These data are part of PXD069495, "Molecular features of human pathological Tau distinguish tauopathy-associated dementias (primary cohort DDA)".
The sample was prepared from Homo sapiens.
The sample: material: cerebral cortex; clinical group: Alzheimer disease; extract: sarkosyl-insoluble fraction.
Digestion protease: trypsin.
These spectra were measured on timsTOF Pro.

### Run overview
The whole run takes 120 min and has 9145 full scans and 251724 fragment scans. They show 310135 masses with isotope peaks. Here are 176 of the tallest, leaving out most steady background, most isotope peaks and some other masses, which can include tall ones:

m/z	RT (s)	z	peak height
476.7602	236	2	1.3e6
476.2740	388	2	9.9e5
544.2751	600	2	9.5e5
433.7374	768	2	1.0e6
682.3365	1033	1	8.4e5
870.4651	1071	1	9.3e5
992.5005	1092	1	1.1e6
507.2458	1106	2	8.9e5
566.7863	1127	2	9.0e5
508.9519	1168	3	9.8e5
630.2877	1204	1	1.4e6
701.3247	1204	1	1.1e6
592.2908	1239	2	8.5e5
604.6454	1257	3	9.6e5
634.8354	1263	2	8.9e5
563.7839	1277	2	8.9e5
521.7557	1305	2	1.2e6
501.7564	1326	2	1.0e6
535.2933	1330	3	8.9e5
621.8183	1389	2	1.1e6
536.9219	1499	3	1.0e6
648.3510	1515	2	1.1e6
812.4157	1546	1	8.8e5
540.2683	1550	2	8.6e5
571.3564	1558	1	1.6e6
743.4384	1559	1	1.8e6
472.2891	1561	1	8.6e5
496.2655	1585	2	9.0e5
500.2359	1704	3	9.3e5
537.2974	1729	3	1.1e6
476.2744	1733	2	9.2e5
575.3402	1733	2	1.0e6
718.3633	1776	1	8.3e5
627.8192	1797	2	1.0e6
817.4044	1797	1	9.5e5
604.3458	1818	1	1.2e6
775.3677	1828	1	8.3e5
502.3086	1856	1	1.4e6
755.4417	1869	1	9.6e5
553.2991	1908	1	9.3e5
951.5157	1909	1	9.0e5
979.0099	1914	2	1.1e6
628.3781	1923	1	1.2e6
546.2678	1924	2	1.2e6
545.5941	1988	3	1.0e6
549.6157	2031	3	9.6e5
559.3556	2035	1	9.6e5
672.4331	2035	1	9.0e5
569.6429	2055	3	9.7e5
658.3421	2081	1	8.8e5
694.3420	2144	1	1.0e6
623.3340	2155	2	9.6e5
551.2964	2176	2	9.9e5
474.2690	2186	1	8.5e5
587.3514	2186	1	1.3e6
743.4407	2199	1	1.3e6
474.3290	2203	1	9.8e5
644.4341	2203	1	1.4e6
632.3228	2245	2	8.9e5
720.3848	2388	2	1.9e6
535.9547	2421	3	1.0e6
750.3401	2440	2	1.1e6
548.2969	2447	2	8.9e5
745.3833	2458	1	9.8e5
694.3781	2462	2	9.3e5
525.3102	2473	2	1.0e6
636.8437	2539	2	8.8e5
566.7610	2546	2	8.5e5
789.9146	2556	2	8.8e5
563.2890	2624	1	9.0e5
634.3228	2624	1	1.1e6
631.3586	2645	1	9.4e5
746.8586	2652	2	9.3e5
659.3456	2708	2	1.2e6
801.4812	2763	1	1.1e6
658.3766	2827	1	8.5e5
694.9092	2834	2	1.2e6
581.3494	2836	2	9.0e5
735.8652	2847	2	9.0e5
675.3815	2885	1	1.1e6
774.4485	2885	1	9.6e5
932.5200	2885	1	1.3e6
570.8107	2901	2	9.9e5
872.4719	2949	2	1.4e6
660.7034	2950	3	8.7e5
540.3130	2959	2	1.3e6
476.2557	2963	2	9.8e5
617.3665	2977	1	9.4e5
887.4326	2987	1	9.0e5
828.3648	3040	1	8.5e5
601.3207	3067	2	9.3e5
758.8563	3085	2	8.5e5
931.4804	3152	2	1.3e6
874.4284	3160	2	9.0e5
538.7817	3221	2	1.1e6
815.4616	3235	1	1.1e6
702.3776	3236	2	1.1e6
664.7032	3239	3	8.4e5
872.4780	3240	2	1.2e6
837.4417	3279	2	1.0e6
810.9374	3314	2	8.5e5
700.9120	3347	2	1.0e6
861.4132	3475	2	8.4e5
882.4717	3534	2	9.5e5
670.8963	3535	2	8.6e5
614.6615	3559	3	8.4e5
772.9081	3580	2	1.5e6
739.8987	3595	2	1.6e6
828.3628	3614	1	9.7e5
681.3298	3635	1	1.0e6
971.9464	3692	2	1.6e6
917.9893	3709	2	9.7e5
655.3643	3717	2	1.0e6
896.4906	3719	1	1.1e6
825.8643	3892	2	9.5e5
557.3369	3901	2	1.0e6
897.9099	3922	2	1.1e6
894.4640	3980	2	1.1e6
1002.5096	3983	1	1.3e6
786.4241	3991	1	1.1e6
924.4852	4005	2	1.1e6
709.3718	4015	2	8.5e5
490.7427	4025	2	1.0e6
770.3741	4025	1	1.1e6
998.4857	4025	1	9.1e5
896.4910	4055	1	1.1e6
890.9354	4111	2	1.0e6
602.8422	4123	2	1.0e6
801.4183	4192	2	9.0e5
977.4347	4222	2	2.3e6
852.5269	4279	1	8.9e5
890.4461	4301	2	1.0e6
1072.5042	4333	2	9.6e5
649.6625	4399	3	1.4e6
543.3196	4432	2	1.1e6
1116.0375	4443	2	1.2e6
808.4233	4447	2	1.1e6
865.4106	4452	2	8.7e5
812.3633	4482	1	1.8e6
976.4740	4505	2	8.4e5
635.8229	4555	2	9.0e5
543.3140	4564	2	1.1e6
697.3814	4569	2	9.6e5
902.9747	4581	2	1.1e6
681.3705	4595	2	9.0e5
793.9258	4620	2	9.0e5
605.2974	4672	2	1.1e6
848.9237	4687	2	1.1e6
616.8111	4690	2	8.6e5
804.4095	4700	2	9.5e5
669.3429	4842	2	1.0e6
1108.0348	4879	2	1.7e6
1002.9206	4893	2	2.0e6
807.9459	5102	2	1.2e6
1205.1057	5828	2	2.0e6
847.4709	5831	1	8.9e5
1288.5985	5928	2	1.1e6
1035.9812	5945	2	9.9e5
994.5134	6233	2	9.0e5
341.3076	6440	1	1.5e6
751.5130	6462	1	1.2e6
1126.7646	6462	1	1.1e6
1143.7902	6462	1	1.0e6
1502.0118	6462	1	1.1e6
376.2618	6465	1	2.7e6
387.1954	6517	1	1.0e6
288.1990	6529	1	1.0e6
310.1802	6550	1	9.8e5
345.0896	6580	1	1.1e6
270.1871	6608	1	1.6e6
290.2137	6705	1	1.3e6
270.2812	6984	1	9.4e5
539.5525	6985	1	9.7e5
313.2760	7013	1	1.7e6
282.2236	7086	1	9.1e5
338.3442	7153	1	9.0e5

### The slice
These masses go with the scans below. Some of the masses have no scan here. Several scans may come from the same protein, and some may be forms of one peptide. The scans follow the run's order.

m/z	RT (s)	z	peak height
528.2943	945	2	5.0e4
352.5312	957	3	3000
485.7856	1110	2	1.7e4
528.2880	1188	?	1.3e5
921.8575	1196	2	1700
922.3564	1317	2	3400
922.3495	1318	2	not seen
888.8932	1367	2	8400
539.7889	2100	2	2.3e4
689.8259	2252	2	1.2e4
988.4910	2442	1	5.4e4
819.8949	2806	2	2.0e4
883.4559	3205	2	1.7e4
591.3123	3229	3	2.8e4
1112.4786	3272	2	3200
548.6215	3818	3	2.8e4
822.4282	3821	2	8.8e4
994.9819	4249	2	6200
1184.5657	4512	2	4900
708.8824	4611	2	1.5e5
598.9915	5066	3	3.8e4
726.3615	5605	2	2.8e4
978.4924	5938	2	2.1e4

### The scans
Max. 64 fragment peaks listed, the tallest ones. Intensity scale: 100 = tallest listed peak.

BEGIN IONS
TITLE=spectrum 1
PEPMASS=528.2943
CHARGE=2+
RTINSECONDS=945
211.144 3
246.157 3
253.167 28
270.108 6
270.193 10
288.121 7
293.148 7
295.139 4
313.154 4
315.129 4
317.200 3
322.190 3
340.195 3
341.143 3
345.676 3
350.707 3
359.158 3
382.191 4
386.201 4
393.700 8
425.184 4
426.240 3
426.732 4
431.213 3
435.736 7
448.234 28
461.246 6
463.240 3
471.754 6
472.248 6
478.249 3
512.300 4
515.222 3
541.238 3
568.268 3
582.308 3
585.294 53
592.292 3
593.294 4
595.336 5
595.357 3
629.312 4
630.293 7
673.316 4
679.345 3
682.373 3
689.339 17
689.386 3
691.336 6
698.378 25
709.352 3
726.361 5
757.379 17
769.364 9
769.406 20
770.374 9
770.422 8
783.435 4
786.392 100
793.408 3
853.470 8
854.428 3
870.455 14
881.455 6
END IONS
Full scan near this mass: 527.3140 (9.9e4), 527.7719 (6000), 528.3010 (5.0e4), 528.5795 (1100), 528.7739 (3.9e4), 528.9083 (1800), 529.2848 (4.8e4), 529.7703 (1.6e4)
Candidate: LRPPMSQAR - 0.99
From: Calcyphosin (CAPS, Q13938)
Assigned peaks:
* 246.157 = y2
* 253.167 = b2-17
* 270.193 = b2
* 393.700 = y7^2
* 461.246 = y4
* 463.240 = y8-17^2
* 471.754 = y8^2
* 592.292 = y5
* 595.336 = b5
* 682.373 = b6
* 689.339 = y6
* 769.364 = y7-17
* 786.392 = y7
* 793.408 = b7-17
* 853.470 = a8
* 881.455 = b8

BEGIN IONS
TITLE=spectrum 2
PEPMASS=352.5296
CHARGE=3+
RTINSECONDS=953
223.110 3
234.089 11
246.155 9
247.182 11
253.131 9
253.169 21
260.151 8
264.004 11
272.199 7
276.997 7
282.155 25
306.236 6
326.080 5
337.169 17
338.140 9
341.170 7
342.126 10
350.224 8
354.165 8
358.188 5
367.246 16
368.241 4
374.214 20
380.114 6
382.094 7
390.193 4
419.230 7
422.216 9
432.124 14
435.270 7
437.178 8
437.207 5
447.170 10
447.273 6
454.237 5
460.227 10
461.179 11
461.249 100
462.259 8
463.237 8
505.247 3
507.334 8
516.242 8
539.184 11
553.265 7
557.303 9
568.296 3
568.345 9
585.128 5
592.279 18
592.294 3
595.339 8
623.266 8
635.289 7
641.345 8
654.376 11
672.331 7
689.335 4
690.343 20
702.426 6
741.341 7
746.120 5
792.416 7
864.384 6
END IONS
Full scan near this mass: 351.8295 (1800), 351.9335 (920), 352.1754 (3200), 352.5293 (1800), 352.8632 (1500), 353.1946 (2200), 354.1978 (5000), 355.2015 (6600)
The same neutral mass as scan 1, at another charge and at about the same time. Recurring here: scan 1's b5, y2, y4, y5 and y6.
Candidate: LRPPMSQAR - 0.95
From: Calcyphosin (CAPS, Q13938)
Assigned peaks:
* 246.155 = y2
* 253.169 = b2-17
* 350.224 = b3-17
* 367.246 = b3
* 374.214 = y3
* 447.273 = b4-17
* 461.249 = y4
* 463.237 = y8-17^2
* 592.294 = y5
* 595.339 = b5
* 689.335 = y6
* 792.416 = b7-18

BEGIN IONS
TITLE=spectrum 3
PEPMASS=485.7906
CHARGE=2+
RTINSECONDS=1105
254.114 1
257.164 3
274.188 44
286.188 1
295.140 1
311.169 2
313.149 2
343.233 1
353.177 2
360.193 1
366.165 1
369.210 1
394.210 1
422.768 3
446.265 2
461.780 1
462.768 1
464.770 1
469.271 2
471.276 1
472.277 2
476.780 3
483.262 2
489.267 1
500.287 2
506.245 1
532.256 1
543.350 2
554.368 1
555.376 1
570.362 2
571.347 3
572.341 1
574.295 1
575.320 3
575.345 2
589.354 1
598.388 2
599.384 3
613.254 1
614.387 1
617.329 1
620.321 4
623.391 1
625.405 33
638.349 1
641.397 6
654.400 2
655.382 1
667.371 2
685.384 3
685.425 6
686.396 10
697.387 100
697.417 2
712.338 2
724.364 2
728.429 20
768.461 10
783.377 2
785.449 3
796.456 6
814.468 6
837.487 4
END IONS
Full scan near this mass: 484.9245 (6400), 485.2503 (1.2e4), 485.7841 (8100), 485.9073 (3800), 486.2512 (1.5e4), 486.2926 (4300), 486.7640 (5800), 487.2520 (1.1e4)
Candidate: unidentified

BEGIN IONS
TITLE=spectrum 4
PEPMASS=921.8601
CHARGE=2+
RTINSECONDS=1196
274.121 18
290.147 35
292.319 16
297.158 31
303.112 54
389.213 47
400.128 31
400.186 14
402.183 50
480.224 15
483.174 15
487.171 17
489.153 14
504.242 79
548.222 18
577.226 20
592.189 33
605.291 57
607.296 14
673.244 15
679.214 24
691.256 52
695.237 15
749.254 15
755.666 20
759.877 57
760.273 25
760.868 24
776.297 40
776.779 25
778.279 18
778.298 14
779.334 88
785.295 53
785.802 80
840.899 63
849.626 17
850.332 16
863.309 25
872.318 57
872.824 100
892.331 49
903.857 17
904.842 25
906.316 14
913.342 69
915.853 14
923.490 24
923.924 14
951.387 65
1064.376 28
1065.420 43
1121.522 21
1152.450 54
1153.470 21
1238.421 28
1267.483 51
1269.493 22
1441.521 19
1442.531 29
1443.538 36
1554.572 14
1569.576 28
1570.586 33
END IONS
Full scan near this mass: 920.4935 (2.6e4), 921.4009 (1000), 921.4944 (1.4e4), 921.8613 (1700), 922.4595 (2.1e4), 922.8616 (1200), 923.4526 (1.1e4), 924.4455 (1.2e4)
Candidate: VC[Propionamide]QC[Propionamide]DSNGDC[Propionamide]TDVDR - 0.99
From: Cadherin-2 (CDH2, P19022)
Assigned peaks:
* 274.121 = b2
* 290.147 = y2
* 303.112 = int C[Propionamide]Q
* 389.213 = y3
* 402.183 = b3
* 504.242 = y4
* 592.189 = int C[Propionamide]QC[Propionamide]D
* 605.291 = y5
* 673.244 = b5-18
* 691.256 = b5
* 760.273 = b6-18
* 776.297 = y13-18^2
* 776.779 = y13-17^2
* 778.279 = b6
* 779.334 = y6
* 785.295 = y13^2
* 785.802 = y13^2 M+1
* 863.309 = y14-18^2
* 872.318 = y14^2
* 872.824 = y14^2 M+1
* 892.331 = b7
* 913.342 = precursor-17^2
* 951.387 = y8
* 1064.376 = b9
* 1065.420 = y9
* 1152.450 = y10
* 1238.421 = b10
* 1267.483 = y11
* 1441.521 = y12
* 1442.531 = y12 M+1
* 1443.538 = y12 M+2
* 1569.576 = y13
* 1570.586 = y13 M+1

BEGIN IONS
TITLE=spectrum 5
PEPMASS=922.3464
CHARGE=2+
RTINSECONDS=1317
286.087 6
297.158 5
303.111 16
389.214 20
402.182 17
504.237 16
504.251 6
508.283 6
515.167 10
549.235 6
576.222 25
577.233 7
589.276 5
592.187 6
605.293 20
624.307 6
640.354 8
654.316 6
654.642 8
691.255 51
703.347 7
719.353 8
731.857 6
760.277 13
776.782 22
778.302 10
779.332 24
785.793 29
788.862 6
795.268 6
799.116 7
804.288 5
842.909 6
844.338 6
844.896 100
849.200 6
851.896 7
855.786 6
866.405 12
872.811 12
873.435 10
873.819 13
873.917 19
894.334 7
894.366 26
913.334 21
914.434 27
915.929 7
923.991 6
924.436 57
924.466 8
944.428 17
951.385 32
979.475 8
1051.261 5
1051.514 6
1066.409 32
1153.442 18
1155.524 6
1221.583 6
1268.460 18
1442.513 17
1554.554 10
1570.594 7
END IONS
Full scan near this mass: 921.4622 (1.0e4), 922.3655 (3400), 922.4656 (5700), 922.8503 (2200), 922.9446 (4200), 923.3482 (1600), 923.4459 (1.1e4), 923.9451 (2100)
Relative to scan 4, this peptide measures about 0.97 Da heavier. Shared peaks include scan 4's b3, b5, y3, y4, y5, y6 and y8. Shifted by that mass, divided by the ion's charge: that scan's y9 to 1066.409, y10 to 1153.442, y11 to 1268.460, y12 to 1442.513, y13^2 to 785.793.
Candidate: VC[Propionamide]QC[Propionamide]DSN[Deamidated]GDC[Propionamide]TDVDR - 0.99
From: Cadherin-2 (CDH2, P19022)
Assigned peaks:
* 303.111 = int C[Propionamide]Q
* 389.214 = y3
* 402.182 = b3
* 504.237 = y4
* 576.222 = b4
* 577.233 = y10^2
* 592.187 = int C[Propionamide]QC[Propionamide]D
* 605.293 = y5
* 691.255 = b5
* 760.277 = b6-18
* 776.782 = y13-18^2
* 779.332 = y6
* 785.793 = y13^2
* 872.811 = y14^2
* 894.366 = y7
* 913.334 = precursor-18^2
* 951.385 = y8
* 1066.409 = y9
* 1153.442 = y10
* 1268.460 = y11
* 1442.513 = y12
* 1554.554 = b13
* 1570.594 = y13

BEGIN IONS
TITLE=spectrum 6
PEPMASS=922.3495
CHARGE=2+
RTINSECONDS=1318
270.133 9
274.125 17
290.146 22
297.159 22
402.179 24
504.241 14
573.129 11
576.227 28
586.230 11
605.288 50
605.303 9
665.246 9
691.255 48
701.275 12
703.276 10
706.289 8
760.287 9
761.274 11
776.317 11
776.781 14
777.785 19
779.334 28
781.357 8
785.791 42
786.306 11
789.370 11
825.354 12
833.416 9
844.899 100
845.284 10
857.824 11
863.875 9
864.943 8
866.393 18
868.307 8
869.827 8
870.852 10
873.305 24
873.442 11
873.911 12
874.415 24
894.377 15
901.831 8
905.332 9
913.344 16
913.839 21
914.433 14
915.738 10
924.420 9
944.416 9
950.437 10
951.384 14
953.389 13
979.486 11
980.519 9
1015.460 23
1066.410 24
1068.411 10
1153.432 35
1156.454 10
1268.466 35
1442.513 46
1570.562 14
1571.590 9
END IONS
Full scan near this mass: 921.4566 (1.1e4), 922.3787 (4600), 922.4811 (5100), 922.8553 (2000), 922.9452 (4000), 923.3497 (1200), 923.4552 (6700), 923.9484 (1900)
The same precursor as scan 5 and at about the same time. The peaks in common include that scan's y6, y8, y9, y10, y11, y12, y13 and y13^2.
Candidate: VC[Propionamide]QC[Propionamide]DSN[Deamidated]GDC[Propionamide]TDVDR - 0.99
From: Cadherin-2 (CDH2, P19022)
Assigned peaks:
* 274.125 = b2
* 290.146 = y2
* 402.179 = b3
* 504.241 = y4
* 576.227 = b4
* 605.288 = y5
* 691.255 = b5
* 776.781 = y13-18^2
* 779.334 = y6
* 785.791 = y13^2
* 913.344 = precursor-18^2
* 913.839 = precursor-17^2
* 951.384 = y8
* 1066.410 = y9
* 1153.432 = y10
* 1268.466 = y11
* 1442.513 = y12
* 1570.562 = y13

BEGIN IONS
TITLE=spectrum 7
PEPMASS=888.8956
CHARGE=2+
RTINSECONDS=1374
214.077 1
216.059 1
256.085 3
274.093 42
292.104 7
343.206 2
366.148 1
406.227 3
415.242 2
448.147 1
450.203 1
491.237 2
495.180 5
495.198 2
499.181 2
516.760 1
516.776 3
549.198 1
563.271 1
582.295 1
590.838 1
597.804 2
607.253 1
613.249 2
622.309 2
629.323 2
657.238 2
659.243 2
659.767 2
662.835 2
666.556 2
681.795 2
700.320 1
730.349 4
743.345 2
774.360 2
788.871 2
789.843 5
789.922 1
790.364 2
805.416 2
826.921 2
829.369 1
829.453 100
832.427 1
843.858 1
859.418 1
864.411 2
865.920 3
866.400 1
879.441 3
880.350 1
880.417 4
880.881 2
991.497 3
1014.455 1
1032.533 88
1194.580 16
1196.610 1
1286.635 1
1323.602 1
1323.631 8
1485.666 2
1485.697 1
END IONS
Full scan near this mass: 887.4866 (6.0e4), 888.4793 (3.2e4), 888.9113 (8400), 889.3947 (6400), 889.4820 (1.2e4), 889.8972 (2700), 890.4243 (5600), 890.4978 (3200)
Candidate: no reliable match

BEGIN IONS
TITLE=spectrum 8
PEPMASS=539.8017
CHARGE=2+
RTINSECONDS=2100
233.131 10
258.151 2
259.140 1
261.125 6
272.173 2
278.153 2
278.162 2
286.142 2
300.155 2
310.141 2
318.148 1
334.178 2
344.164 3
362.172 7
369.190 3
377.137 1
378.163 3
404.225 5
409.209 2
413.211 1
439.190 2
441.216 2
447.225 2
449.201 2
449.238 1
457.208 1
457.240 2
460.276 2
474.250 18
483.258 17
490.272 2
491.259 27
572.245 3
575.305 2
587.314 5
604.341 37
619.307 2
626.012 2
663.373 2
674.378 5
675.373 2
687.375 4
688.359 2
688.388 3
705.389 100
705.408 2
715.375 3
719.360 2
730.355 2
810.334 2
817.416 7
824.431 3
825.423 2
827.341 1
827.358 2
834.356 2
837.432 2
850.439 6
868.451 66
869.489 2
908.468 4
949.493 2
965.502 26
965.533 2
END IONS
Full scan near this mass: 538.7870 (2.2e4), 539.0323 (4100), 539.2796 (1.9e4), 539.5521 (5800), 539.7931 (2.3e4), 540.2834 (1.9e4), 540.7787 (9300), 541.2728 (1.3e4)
Candidate: IPYTLSQTR - 0.99
From: P2Y purinoceptor 12 (P2RY12, Q9H244)
Assigned peaks:
* 259.140 = y2-17
* 261.125 = int PY
* 362.172 = int PYT
* 404.225 = y3
* 457.240 = b4-18
* 474.250 = y8-18^2
* 483.258 = y8^2
* 491.259 = y4
* 587.314 = y5-17
* 604.341 = y5
* 675.373 = b6
* 687.375 = y6-18
* 688.359 = y6-17
* 705.389 = y6
* 850.439 = y7-18
* 868.451 = y7
* 965.502 = y8

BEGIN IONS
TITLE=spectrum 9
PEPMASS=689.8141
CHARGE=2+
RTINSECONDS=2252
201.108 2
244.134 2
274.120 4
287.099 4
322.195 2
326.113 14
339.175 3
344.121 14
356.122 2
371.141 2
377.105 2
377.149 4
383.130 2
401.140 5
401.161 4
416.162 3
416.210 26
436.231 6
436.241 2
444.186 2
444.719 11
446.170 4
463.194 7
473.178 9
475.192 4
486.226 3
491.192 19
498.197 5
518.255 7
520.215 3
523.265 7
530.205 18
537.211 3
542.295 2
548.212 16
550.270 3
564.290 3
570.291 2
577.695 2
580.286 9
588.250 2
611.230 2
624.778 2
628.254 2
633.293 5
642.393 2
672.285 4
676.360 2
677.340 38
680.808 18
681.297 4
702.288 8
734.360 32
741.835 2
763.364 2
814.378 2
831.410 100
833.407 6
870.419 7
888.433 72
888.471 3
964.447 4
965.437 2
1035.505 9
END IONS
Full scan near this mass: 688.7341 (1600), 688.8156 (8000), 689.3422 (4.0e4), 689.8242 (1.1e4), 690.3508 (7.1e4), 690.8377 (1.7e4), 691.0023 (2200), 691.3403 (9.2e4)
Candidate: not identified

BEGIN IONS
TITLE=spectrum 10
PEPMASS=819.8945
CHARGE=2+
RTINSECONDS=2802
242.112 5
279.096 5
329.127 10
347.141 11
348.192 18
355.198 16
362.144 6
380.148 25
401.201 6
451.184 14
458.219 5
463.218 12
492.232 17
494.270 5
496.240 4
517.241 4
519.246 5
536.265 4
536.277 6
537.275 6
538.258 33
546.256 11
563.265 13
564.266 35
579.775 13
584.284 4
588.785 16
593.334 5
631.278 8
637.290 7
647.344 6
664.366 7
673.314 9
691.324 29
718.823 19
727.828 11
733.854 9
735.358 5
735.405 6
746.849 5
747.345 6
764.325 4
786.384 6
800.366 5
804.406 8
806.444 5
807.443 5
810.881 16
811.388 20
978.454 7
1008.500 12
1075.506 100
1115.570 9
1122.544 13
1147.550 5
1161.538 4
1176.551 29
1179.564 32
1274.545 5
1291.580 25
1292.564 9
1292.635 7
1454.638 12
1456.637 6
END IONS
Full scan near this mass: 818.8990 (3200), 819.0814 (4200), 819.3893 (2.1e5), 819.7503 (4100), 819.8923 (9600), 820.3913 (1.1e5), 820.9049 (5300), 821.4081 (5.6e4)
Candidate: AIYDTPC[Propionamide]IQAESEK - 0.99
From: 26S proteasome non-ATPase regulatory subunit 12 (PSMD12, O00232)
Assigned peaks:
* 279.096 = int YD
* 348.192 = b3
* 463.218 = b4
* 492.232 = y4
* 538.258 = y9^2
* 546.256 = b5-18
* 563.265 = y5
* 564.266 = b5
* 579.775 = y10-18^2
* 584.284 = int PC[Propionamide]IQA
* 588.785 = y10^2
* 637.290 = y11-18^2
* 673.314 = y6-18
* 691.324 = y6
* 718.823 = y12-18^2
* 727.828 = y12^2
* 786.384 = y7-18
* 804.406 = y7
* 810.881 = precursor-18^2
* 811.388 = precursor-18^2 M+1
* 978.454 = y8
* 1075.506 = y9
* 1147.550 = b10
* 1176.551 = y10
* 1274.545 = y11-17
* 1291.580 = y11
* 1454.638 = y12

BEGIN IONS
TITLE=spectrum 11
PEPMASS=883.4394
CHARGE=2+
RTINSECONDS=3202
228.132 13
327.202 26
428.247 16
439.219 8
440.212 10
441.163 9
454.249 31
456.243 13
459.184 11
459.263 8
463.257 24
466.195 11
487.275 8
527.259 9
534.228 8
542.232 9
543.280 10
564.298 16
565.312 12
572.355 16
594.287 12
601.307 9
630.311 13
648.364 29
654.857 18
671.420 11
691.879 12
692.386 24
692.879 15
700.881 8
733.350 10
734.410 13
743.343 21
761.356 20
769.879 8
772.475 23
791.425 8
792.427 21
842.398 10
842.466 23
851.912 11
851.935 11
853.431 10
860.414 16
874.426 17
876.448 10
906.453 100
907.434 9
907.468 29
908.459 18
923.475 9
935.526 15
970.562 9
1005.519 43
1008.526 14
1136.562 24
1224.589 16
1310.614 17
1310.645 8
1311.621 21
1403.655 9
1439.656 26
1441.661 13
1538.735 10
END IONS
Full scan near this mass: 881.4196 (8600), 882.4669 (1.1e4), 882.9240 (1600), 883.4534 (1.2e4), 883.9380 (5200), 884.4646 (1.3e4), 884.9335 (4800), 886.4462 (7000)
Candidate: NLVESSMVN[Deamidated]GGLTSQTK - 0.99
From: Protein spire homolog 1 (SPIRE1, Q08AE8)
Assigned peaks:
* 228.132 = b2
* 327.202 = b3
* 428.247 = a4
* 439.219 = b4-17
* 456.243 = b4
* 463.257 = y4
* 543.280 = b5
* 564.298 = y5
* 630.311 = b6
* 733.350 = a7
* 734.410 = y7
* 743.343 = b7-18
* 761.356 = b7
* 769.879 = y15^2
* 791.425 = y8
* 842.398 = b8-18
* 860.414 = b8
* 874.426 = precursor-18^2
* 906.453 = y9
* 1005.519 = y10
* 1136.562 = y11
* 1310.614 = y13
* 1311.621 = y13 M+1
* 1439.656 = y14
* 1538.735 = y15

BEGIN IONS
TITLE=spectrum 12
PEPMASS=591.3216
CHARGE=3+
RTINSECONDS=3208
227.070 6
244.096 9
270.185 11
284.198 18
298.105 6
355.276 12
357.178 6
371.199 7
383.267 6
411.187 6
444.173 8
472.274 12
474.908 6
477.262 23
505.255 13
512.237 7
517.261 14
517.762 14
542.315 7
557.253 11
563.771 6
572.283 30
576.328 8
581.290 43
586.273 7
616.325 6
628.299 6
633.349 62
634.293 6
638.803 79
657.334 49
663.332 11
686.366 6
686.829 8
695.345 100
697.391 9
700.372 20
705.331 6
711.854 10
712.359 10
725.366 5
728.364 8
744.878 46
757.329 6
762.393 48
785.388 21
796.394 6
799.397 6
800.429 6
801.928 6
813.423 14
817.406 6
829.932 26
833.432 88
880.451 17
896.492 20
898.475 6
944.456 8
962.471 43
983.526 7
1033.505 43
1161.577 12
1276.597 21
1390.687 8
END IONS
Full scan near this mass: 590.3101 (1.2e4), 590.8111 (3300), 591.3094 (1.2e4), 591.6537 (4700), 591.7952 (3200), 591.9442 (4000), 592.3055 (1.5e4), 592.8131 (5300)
Candidate: LGLVLDQAEAEGVC[Propionamide]RK - 0.99
From: Calcyphosin (CAPS, Q13938)
Assigned peaks:
* 284.198 = b3
* 357.178 = int LDQ
* 383.267 = b4
* 444.173 = int DQAE
* 477.262 = y3
* 517.261 = y9^2
* 517.762 = y9^2 M+1
* 572.283 = y10-18^2
* 576.328 = y4
* 581.290 = y10^2
* 616.325 = y5-17
* 633.349 = y5
* 638.803 = y11^2
* 686.829 = y12-17^2
* 695.345 = y12^2
* 744.878 = y13^2
* 762.393 = y6
* 813.423 = b15^2
* 829.932 = y15^2
* 833.432 = y7
* 944.456 = y8-18
* 962.471 = y8
* 1033.505 = y9
* 1161.577 = y10
* 1276.597 = y11

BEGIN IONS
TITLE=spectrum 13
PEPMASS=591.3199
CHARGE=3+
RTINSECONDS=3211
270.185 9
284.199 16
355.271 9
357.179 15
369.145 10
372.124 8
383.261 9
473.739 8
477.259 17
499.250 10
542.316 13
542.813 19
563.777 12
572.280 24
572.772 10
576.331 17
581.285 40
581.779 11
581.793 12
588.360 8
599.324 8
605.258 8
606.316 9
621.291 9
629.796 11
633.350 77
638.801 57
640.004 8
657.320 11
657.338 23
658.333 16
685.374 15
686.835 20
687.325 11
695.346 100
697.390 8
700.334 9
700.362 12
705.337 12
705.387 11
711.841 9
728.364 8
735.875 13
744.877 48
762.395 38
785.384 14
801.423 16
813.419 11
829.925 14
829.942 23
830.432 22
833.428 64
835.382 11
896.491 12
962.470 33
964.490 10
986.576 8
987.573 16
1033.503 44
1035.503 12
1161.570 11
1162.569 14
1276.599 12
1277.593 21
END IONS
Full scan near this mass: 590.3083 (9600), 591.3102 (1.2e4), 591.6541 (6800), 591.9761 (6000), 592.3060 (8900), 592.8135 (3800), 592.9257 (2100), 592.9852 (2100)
The same precursor as scan 12 and at about the same time. Recurring here: scan 12's y9, y10, y10^2, y11, y11^2, y12^2, y13^2 and y15^2.
Candidate: LGLVLDQAEAEGVC[Propionamide]RK - 0.99
From: Calcyphosin (CAPS, Q13938)
Assigned peaks:
* 284.199 = b3
* 355.271 = a4
* 357.179 = int LDQ
* 383.261 = b4
* 477.259 = y3
* 572.280 = y10-18^2
* 572.772 = y10-17^2
* 576.331 = y4
* 581.285 = y10^2
* 629.796 = y11-18^2
* 633.350 = y5
* 638.801 = y11^2
* 686.835 = y12-17^2
* 695.346 = y12^2
* 735.875 = y13-18^2
* 744.877 = y13^2
* 762.395 = y6
* 801.423 = y14^2
* 813.419 = b15^2
* 829.925 = y15^2
* 830.432 = y15^2 M+1
* 833.428 = y7
* 962.470 = y8
* 1033.503 = y9
* 1161.570 = y10
* 1162.569 = y10 M+1
* 1276.599 = y11

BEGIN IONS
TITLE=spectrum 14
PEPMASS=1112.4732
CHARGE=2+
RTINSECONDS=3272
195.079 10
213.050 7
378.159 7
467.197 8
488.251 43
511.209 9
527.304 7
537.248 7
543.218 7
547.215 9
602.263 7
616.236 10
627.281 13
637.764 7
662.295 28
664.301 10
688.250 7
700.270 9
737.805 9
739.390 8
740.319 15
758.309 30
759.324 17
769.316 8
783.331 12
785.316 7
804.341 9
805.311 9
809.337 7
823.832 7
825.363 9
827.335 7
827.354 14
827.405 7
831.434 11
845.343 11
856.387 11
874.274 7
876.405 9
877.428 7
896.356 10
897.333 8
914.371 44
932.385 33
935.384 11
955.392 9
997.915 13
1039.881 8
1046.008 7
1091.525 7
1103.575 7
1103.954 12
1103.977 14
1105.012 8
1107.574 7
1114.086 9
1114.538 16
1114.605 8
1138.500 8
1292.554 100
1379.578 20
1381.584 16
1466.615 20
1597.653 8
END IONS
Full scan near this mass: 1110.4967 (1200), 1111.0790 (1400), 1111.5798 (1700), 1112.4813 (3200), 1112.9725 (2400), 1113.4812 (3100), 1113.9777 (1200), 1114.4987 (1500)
Candidate: TQSFYMSSPGPSEYC[Propionamide]PSER - 0.99
From: Protein spire homolog 1 (SPIRE1, Q08AE8)
Assigned peaks:
* 488.251 = y4
* 627.281 = b5
* 662.295 = y5
* 740.319 = b6-18
* 758.309 = b6
* 825.363 = y6
* 827.335 = b7-18
* 845.343 = b7
* 914.371 = b8-18
* 932.385 = b8
* 997.915 = y17^2
* 1103.954 = precursor-17^2
* 1138.500 = y9
* 1292.554 = y11
* 1379.578 = y12
* 1381.584 = b13-18
* 1466.615 = y13
* 1597.653 = y14

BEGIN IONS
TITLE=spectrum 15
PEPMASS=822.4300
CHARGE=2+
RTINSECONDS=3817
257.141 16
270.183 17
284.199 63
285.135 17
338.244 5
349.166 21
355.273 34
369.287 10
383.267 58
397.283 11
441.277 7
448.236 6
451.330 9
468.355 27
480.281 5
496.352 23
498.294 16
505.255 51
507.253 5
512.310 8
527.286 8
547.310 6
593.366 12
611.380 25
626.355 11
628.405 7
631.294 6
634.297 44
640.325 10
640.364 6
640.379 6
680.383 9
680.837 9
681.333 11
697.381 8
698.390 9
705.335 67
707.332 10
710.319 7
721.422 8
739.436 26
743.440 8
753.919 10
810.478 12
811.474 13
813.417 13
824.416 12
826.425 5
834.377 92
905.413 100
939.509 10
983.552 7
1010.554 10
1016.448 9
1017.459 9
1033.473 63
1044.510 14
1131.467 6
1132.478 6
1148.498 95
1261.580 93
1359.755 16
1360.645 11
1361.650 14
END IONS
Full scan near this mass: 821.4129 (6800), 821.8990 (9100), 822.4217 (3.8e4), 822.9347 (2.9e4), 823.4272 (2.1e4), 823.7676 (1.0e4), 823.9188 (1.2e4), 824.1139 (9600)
Compared with scan 13, the neutral mass is about 128.09 Da lighter. Recurring here: that scan's b3 and b4. Shifted by that mass: scan 13's y3 to 349.166 (y2 here), y4 to 448.236 (y3 here), y5 to 505.255 (y4 here), y6 to 634.297 (y5 here), y7 to 705.335 (y6 here).
Candidate: LGLVLDQAEAEGVC[Propionamide]R - 0.99
From: Calcyphosin (CAPS, Q13938)
Assigned peaks:
* 270.183 = int GLV
* 284.199 = b3
* 349.166 = y2
* 355.273 = a4
* 383.267 = b4
* 448.236 = y3
* 468.355 = a5
* 496.352 = b5
* 505.255 = y4
* 593.366 = b6-18
* 611.380 = b6
* 631.294 = y11^2
* 634.297 = y5
* 680.837 = y12^2
* 681.333 = y12^2 M+1
* 705.335 = y6
* 721.422 = b7-18
* 739.436 = b7
* 810.478 = b8
* 813.417 = precursor-18^2
* 834.377 = y7
* 905.413 = y8
* 939.509 = b9
* 1010.554 = b10
* 1016.448 = y9-17
* 1017.459 = y9-17 M+1
* 1033.473 = y9
* 1131.467 = y10-17
* 1132.478 = y10-17 M+1
* 1148.498 = y10
* 1261.580 = y11
* 1360.645 = y12
* 1361.650 = y12 M+1

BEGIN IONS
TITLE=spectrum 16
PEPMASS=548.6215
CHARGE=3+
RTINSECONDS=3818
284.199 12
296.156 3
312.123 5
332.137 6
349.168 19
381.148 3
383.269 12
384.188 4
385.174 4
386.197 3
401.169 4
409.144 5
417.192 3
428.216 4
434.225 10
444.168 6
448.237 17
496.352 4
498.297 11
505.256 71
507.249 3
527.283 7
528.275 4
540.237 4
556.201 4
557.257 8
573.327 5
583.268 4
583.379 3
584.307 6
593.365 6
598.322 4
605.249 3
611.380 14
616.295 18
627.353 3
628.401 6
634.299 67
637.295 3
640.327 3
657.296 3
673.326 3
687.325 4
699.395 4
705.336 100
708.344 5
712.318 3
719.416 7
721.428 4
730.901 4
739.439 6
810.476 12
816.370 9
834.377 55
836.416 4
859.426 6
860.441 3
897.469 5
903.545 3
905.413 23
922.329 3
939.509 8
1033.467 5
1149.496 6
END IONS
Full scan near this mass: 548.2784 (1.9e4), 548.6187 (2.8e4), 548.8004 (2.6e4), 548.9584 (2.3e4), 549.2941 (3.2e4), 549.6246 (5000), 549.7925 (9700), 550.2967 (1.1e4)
Same neutral mass as scan 15, in a different charge state and at about the same time. Shared peaks include that scan's y2, y3, y4, y5, y6, y7, y8 and y9.
Candidate: LGLVLDQAEAEGVC[Propionamide]R - 0.99
From: Calcyphosin (CAPS, Q13938)
Assigned peaks:
* 284.199 = b3
* 332.137 = y2-17
* 349.168 = y2
* 383.269 = b4
* 401.169 = int AEAE
* 428.216 = int LDQA
* 448.237 = y3
* 496.352 = b5
* 505.256 = y4
* 593.365 = b6-18
* 611.380 = b6
* 616.295 = y5-18
* 634.299 = y5
* 687.325 = y6-18
* 705.336 = y6
* 721.428 = b7-18
* 739.439 = b7
* 810.476 = b8
* 816.370 = y7-18
* 834.377 = y7
* 905.413 = y8
* 939.509 = b9
* 1033.467 = y9

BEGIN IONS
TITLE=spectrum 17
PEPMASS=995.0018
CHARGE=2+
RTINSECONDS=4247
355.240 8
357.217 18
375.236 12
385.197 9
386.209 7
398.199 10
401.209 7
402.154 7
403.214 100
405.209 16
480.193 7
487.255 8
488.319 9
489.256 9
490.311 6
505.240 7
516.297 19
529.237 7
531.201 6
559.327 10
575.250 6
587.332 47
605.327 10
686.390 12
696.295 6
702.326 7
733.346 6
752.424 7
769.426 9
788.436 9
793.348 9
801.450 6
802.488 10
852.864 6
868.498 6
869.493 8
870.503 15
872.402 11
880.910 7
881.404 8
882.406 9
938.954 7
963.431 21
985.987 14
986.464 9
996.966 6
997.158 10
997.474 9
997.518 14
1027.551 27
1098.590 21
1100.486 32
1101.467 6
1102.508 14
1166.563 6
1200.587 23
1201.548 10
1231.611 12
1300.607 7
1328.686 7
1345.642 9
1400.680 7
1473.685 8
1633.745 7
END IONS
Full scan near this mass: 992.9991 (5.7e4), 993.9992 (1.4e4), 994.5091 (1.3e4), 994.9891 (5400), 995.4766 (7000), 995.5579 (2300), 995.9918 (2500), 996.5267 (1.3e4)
Candidate: LLQNC[Propionamide]NDDSLN[Deamidated]VALPMR isolated at M+1 - 0.75; alternatively LLQNC[Propionamide]NDDSLNVALPMR isolated at M+2 - 0.05
Either deamidation, or the instrument picked a heavier isotope.
From: Ubiquitin-protein ligase E3C (UBE3C, Q15386)
Assigned peaks (best match):
* 355.240 = b3
* 403.214 = y3
* 516.297 = y4
* 531.201 = int QNC[Propionamide]N
* 587.332 = y5
* 686.390 = y6
* 872.402 = b7
* 881.404 = y15^2
* 985.987 = precursor-17^2
* 1231.611 = y11
* 1345.642 = y12
* 1633.745 = y14

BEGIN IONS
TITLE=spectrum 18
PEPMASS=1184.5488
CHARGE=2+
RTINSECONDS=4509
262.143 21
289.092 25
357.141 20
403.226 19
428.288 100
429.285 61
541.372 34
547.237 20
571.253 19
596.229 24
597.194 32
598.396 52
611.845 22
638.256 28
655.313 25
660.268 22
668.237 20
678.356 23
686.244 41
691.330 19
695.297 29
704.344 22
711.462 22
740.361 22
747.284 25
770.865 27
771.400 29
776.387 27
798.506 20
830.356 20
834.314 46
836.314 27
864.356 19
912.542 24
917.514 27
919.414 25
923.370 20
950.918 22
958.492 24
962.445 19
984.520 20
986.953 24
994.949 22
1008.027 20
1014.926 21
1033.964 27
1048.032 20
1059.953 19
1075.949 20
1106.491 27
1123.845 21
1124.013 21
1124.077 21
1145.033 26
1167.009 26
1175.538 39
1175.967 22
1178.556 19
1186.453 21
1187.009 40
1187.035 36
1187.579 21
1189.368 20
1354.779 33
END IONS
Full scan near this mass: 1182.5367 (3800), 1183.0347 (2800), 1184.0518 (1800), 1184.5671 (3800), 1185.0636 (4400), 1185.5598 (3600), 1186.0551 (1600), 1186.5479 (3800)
Candidate: QDMEQAMTSSEM[Oxidation]ANSLGLPALK - 0.50; alternatively QDMEQAM[Oxidation]TSSEMANSLGLPALK - 0.35
Same sequence; the site is what is uncertain.
From: ADP-ribosylation factor-like protein 1 (ARL1, P40616)
Assigned peaks (best match):
* 428.288 = y4
* 541.372 = y5
* 598.396 = y6
* 686.244 = b6-17
* 798.506 = y8
* 834.314 = b7
* 912.542 = y9
* 1175.538 = precursor-18^2

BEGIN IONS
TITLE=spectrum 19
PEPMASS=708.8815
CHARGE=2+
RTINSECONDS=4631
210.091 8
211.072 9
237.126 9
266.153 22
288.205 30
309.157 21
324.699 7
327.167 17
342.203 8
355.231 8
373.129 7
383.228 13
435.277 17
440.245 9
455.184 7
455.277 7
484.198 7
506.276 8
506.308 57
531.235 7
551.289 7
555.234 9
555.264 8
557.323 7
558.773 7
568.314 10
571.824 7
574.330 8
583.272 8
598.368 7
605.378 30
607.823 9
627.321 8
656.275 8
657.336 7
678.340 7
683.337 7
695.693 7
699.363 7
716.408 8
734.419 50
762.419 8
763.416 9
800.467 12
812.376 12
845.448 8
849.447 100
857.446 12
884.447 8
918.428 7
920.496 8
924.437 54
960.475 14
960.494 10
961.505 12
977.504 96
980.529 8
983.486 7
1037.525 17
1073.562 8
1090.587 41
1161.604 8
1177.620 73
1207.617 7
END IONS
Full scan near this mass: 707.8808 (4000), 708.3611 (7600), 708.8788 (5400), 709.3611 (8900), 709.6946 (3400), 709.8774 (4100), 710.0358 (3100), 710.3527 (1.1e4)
Candidate: [Gln->pyro-Glu]-QSKIQSQMKVEK - 0.70
From: Centrosomal protein of 128 kDa (CEP128, Q6ZU80), if the peptide is right
Assigned peaks:
* 309.157 = b3-18
* 327.167 = b3
* 440.245 = b4
* 551.289 = b5-17
* 568.314 = b5
* 627.321 = b11-17^2
* 762.419 = y6
* 849.447 = y7
* 960.475 = y8-17
* 977.504 = y8
* 1073.562 = y9-17
* 1090.587 = y9

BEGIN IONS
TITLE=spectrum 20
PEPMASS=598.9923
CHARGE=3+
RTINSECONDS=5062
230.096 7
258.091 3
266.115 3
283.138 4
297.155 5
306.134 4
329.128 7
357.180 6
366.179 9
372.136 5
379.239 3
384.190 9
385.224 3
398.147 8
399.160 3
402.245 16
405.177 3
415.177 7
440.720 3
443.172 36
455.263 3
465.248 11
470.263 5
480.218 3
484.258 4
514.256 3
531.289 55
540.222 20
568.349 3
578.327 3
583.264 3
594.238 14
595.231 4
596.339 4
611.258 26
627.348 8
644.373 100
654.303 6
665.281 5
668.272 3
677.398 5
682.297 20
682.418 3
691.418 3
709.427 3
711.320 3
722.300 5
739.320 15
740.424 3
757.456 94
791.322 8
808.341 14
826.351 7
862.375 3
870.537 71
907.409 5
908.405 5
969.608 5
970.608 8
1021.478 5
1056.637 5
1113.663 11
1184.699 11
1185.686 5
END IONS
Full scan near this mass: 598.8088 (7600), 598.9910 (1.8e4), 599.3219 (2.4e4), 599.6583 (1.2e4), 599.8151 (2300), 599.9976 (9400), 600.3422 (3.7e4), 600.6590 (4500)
Candidate: none found

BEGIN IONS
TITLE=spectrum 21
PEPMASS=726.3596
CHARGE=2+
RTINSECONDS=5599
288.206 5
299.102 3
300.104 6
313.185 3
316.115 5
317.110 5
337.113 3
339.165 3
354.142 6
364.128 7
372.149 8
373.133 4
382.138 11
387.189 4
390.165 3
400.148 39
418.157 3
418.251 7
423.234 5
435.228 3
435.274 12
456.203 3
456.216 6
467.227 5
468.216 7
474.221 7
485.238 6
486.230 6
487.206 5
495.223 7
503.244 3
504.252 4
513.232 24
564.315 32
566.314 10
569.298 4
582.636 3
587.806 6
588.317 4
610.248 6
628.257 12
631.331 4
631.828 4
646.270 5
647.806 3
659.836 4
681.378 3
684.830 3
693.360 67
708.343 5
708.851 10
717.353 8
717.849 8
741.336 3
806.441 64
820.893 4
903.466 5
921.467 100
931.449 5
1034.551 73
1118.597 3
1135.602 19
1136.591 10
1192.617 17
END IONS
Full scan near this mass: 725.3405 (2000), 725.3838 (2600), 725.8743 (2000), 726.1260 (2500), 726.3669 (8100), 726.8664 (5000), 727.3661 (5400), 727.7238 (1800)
Candidate: N[Deamidated]GSGTLDLEEFLR - 0.99
From: Calcyphosin (CAPS, Q13938)
Assigned peaks:
* 288.206 = y2
* 299.102 = b4-18
* 317.110 = b4
* 387.189 = int GTLD
* 390.165 = a5
* 400.148 = b5-18
* 418.157 = b5
* 418.251 = y3-17
* 435.274 = y3
* 487.206 = int DLEE
* 513.232 = b6-18
* 564.315 = y4
* 587.806 = y10-18^2
* 628.257 = b7-18
* 631.331 = y11-18^2
* 631.828 = y11-18^2 M+1
* 646.270 = b7
* 659.836 = y12-18^2
* 693.360 = y5
* 717.353 = precursor-18^2
* 717.849 = precursor-17^2
* 741.336 = b8-18
* 806.441 = y6
* 903.466 = y7-18
* 921.467 = y7
* 1034.551 = y8
* 1135.602 = y9
* 1192.617 = y10

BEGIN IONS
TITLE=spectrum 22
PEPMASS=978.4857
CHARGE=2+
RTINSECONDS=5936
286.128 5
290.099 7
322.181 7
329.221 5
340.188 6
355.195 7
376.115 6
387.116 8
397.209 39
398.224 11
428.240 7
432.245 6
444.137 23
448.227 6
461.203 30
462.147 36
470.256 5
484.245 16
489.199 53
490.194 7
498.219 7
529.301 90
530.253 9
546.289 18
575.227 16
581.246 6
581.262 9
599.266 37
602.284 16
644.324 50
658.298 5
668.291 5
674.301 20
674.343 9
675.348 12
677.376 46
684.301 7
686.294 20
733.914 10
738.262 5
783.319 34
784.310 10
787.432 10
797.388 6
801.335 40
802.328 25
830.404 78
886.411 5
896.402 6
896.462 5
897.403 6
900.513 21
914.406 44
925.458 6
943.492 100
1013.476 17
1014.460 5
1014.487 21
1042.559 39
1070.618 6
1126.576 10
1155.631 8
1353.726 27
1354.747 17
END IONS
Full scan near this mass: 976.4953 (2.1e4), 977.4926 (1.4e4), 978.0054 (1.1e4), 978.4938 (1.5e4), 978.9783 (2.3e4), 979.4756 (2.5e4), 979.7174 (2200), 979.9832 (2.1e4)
Candidate: NRSC[Propionamide]AAELPLVPC[Propionamide]NQAK - 0.55
From: Calcium homeostasis modulator protein 6 (CALHM6, Q5R3K3), if the peptide is right
Assigned peaks:
* 340.188 = int ELP
* 674.301 = b6
* 677.376 = y12^2
* 797.388 = b14-17^2
* 830.404 = y7
* 943.492 = y8
* 1013.476 = b9
* 1014.487 = b9 M+1
* 1126.576 = b10
* 1353.726 = y12

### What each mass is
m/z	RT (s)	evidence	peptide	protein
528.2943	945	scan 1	LRPPMSQAR	CAPS
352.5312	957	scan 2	LRPPMSQAR	CAPS
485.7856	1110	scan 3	unknown	-
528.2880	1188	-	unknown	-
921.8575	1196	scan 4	VC[Propionamide]QC[Propionamide]DSNGDC[Propionamide]TDVDR	CDH2
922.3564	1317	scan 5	VC[Propionamide]QC[Propionamide]DSN[Deamidated]GDC[Propionamide]TDVDR	CDH2
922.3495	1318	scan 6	VC[Propionamide]QC[Propionamide]DSN[Deamidated]GDC[Propionamide]TDVDR	CDH2
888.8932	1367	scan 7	unknown	-
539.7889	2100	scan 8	IPYTLSQTR	P2RY12
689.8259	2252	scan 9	unknown	-
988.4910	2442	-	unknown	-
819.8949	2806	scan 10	AIYDTPC[Propionamide]IQAESEK	PSMD12
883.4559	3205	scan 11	NLVESSMVN[Deamidated]GGLTSQTK	SPIRE1
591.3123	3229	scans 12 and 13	LGLVLDQAEAEGVC[Propionamide]RK	CAPS
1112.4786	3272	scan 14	TQSFYMSSPGPSEYC[Propionamide]PSER	SPIRE1
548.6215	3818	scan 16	LGLVLDQAEAEGVC[Propionamide]R	CAPS
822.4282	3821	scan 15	LGLVLDQAEAEGVC[Propionamide]R	CAPS
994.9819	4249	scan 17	LLQNC[Propionamide]NDDSLN[Deamidated]VALPMR isolated at M+1 (uncertain)	UBE3C
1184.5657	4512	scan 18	QDMEQAMTSSEM[Oxidation]ANSLGLPALK (site uncertain)	ARL1
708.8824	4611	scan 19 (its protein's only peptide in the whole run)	[Gln->pyro-Glu]-QSKIQSQMKVEK (uncertain)	CEP128, if the peptide is right (rests on one peptide)
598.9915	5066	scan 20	unknown	-
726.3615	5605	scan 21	N[Deamidated]GSGTLDLEEFLR	CAPS
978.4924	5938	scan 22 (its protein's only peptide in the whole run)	NRSC[Propionamide]AAELPLVPC[Propionamide]NQAK (uncertain)	CALHM6, if the peptide is right (rests on one peptide)

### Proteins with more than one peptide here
- Scans 1, 2, 12, 13, 15, 16 and 21: 4 peptides of Calcyphosin (CAPS, Q13938). These scans cover residues 139-154, 158-170 and 172-180 of its 275 residues.
- Scans 11 and 14: 2 peptides of Protein spire homolog 1 (SPIRE1, Q08AE8). These scans cover residues 420-436 and 733-751 of its 756 residues.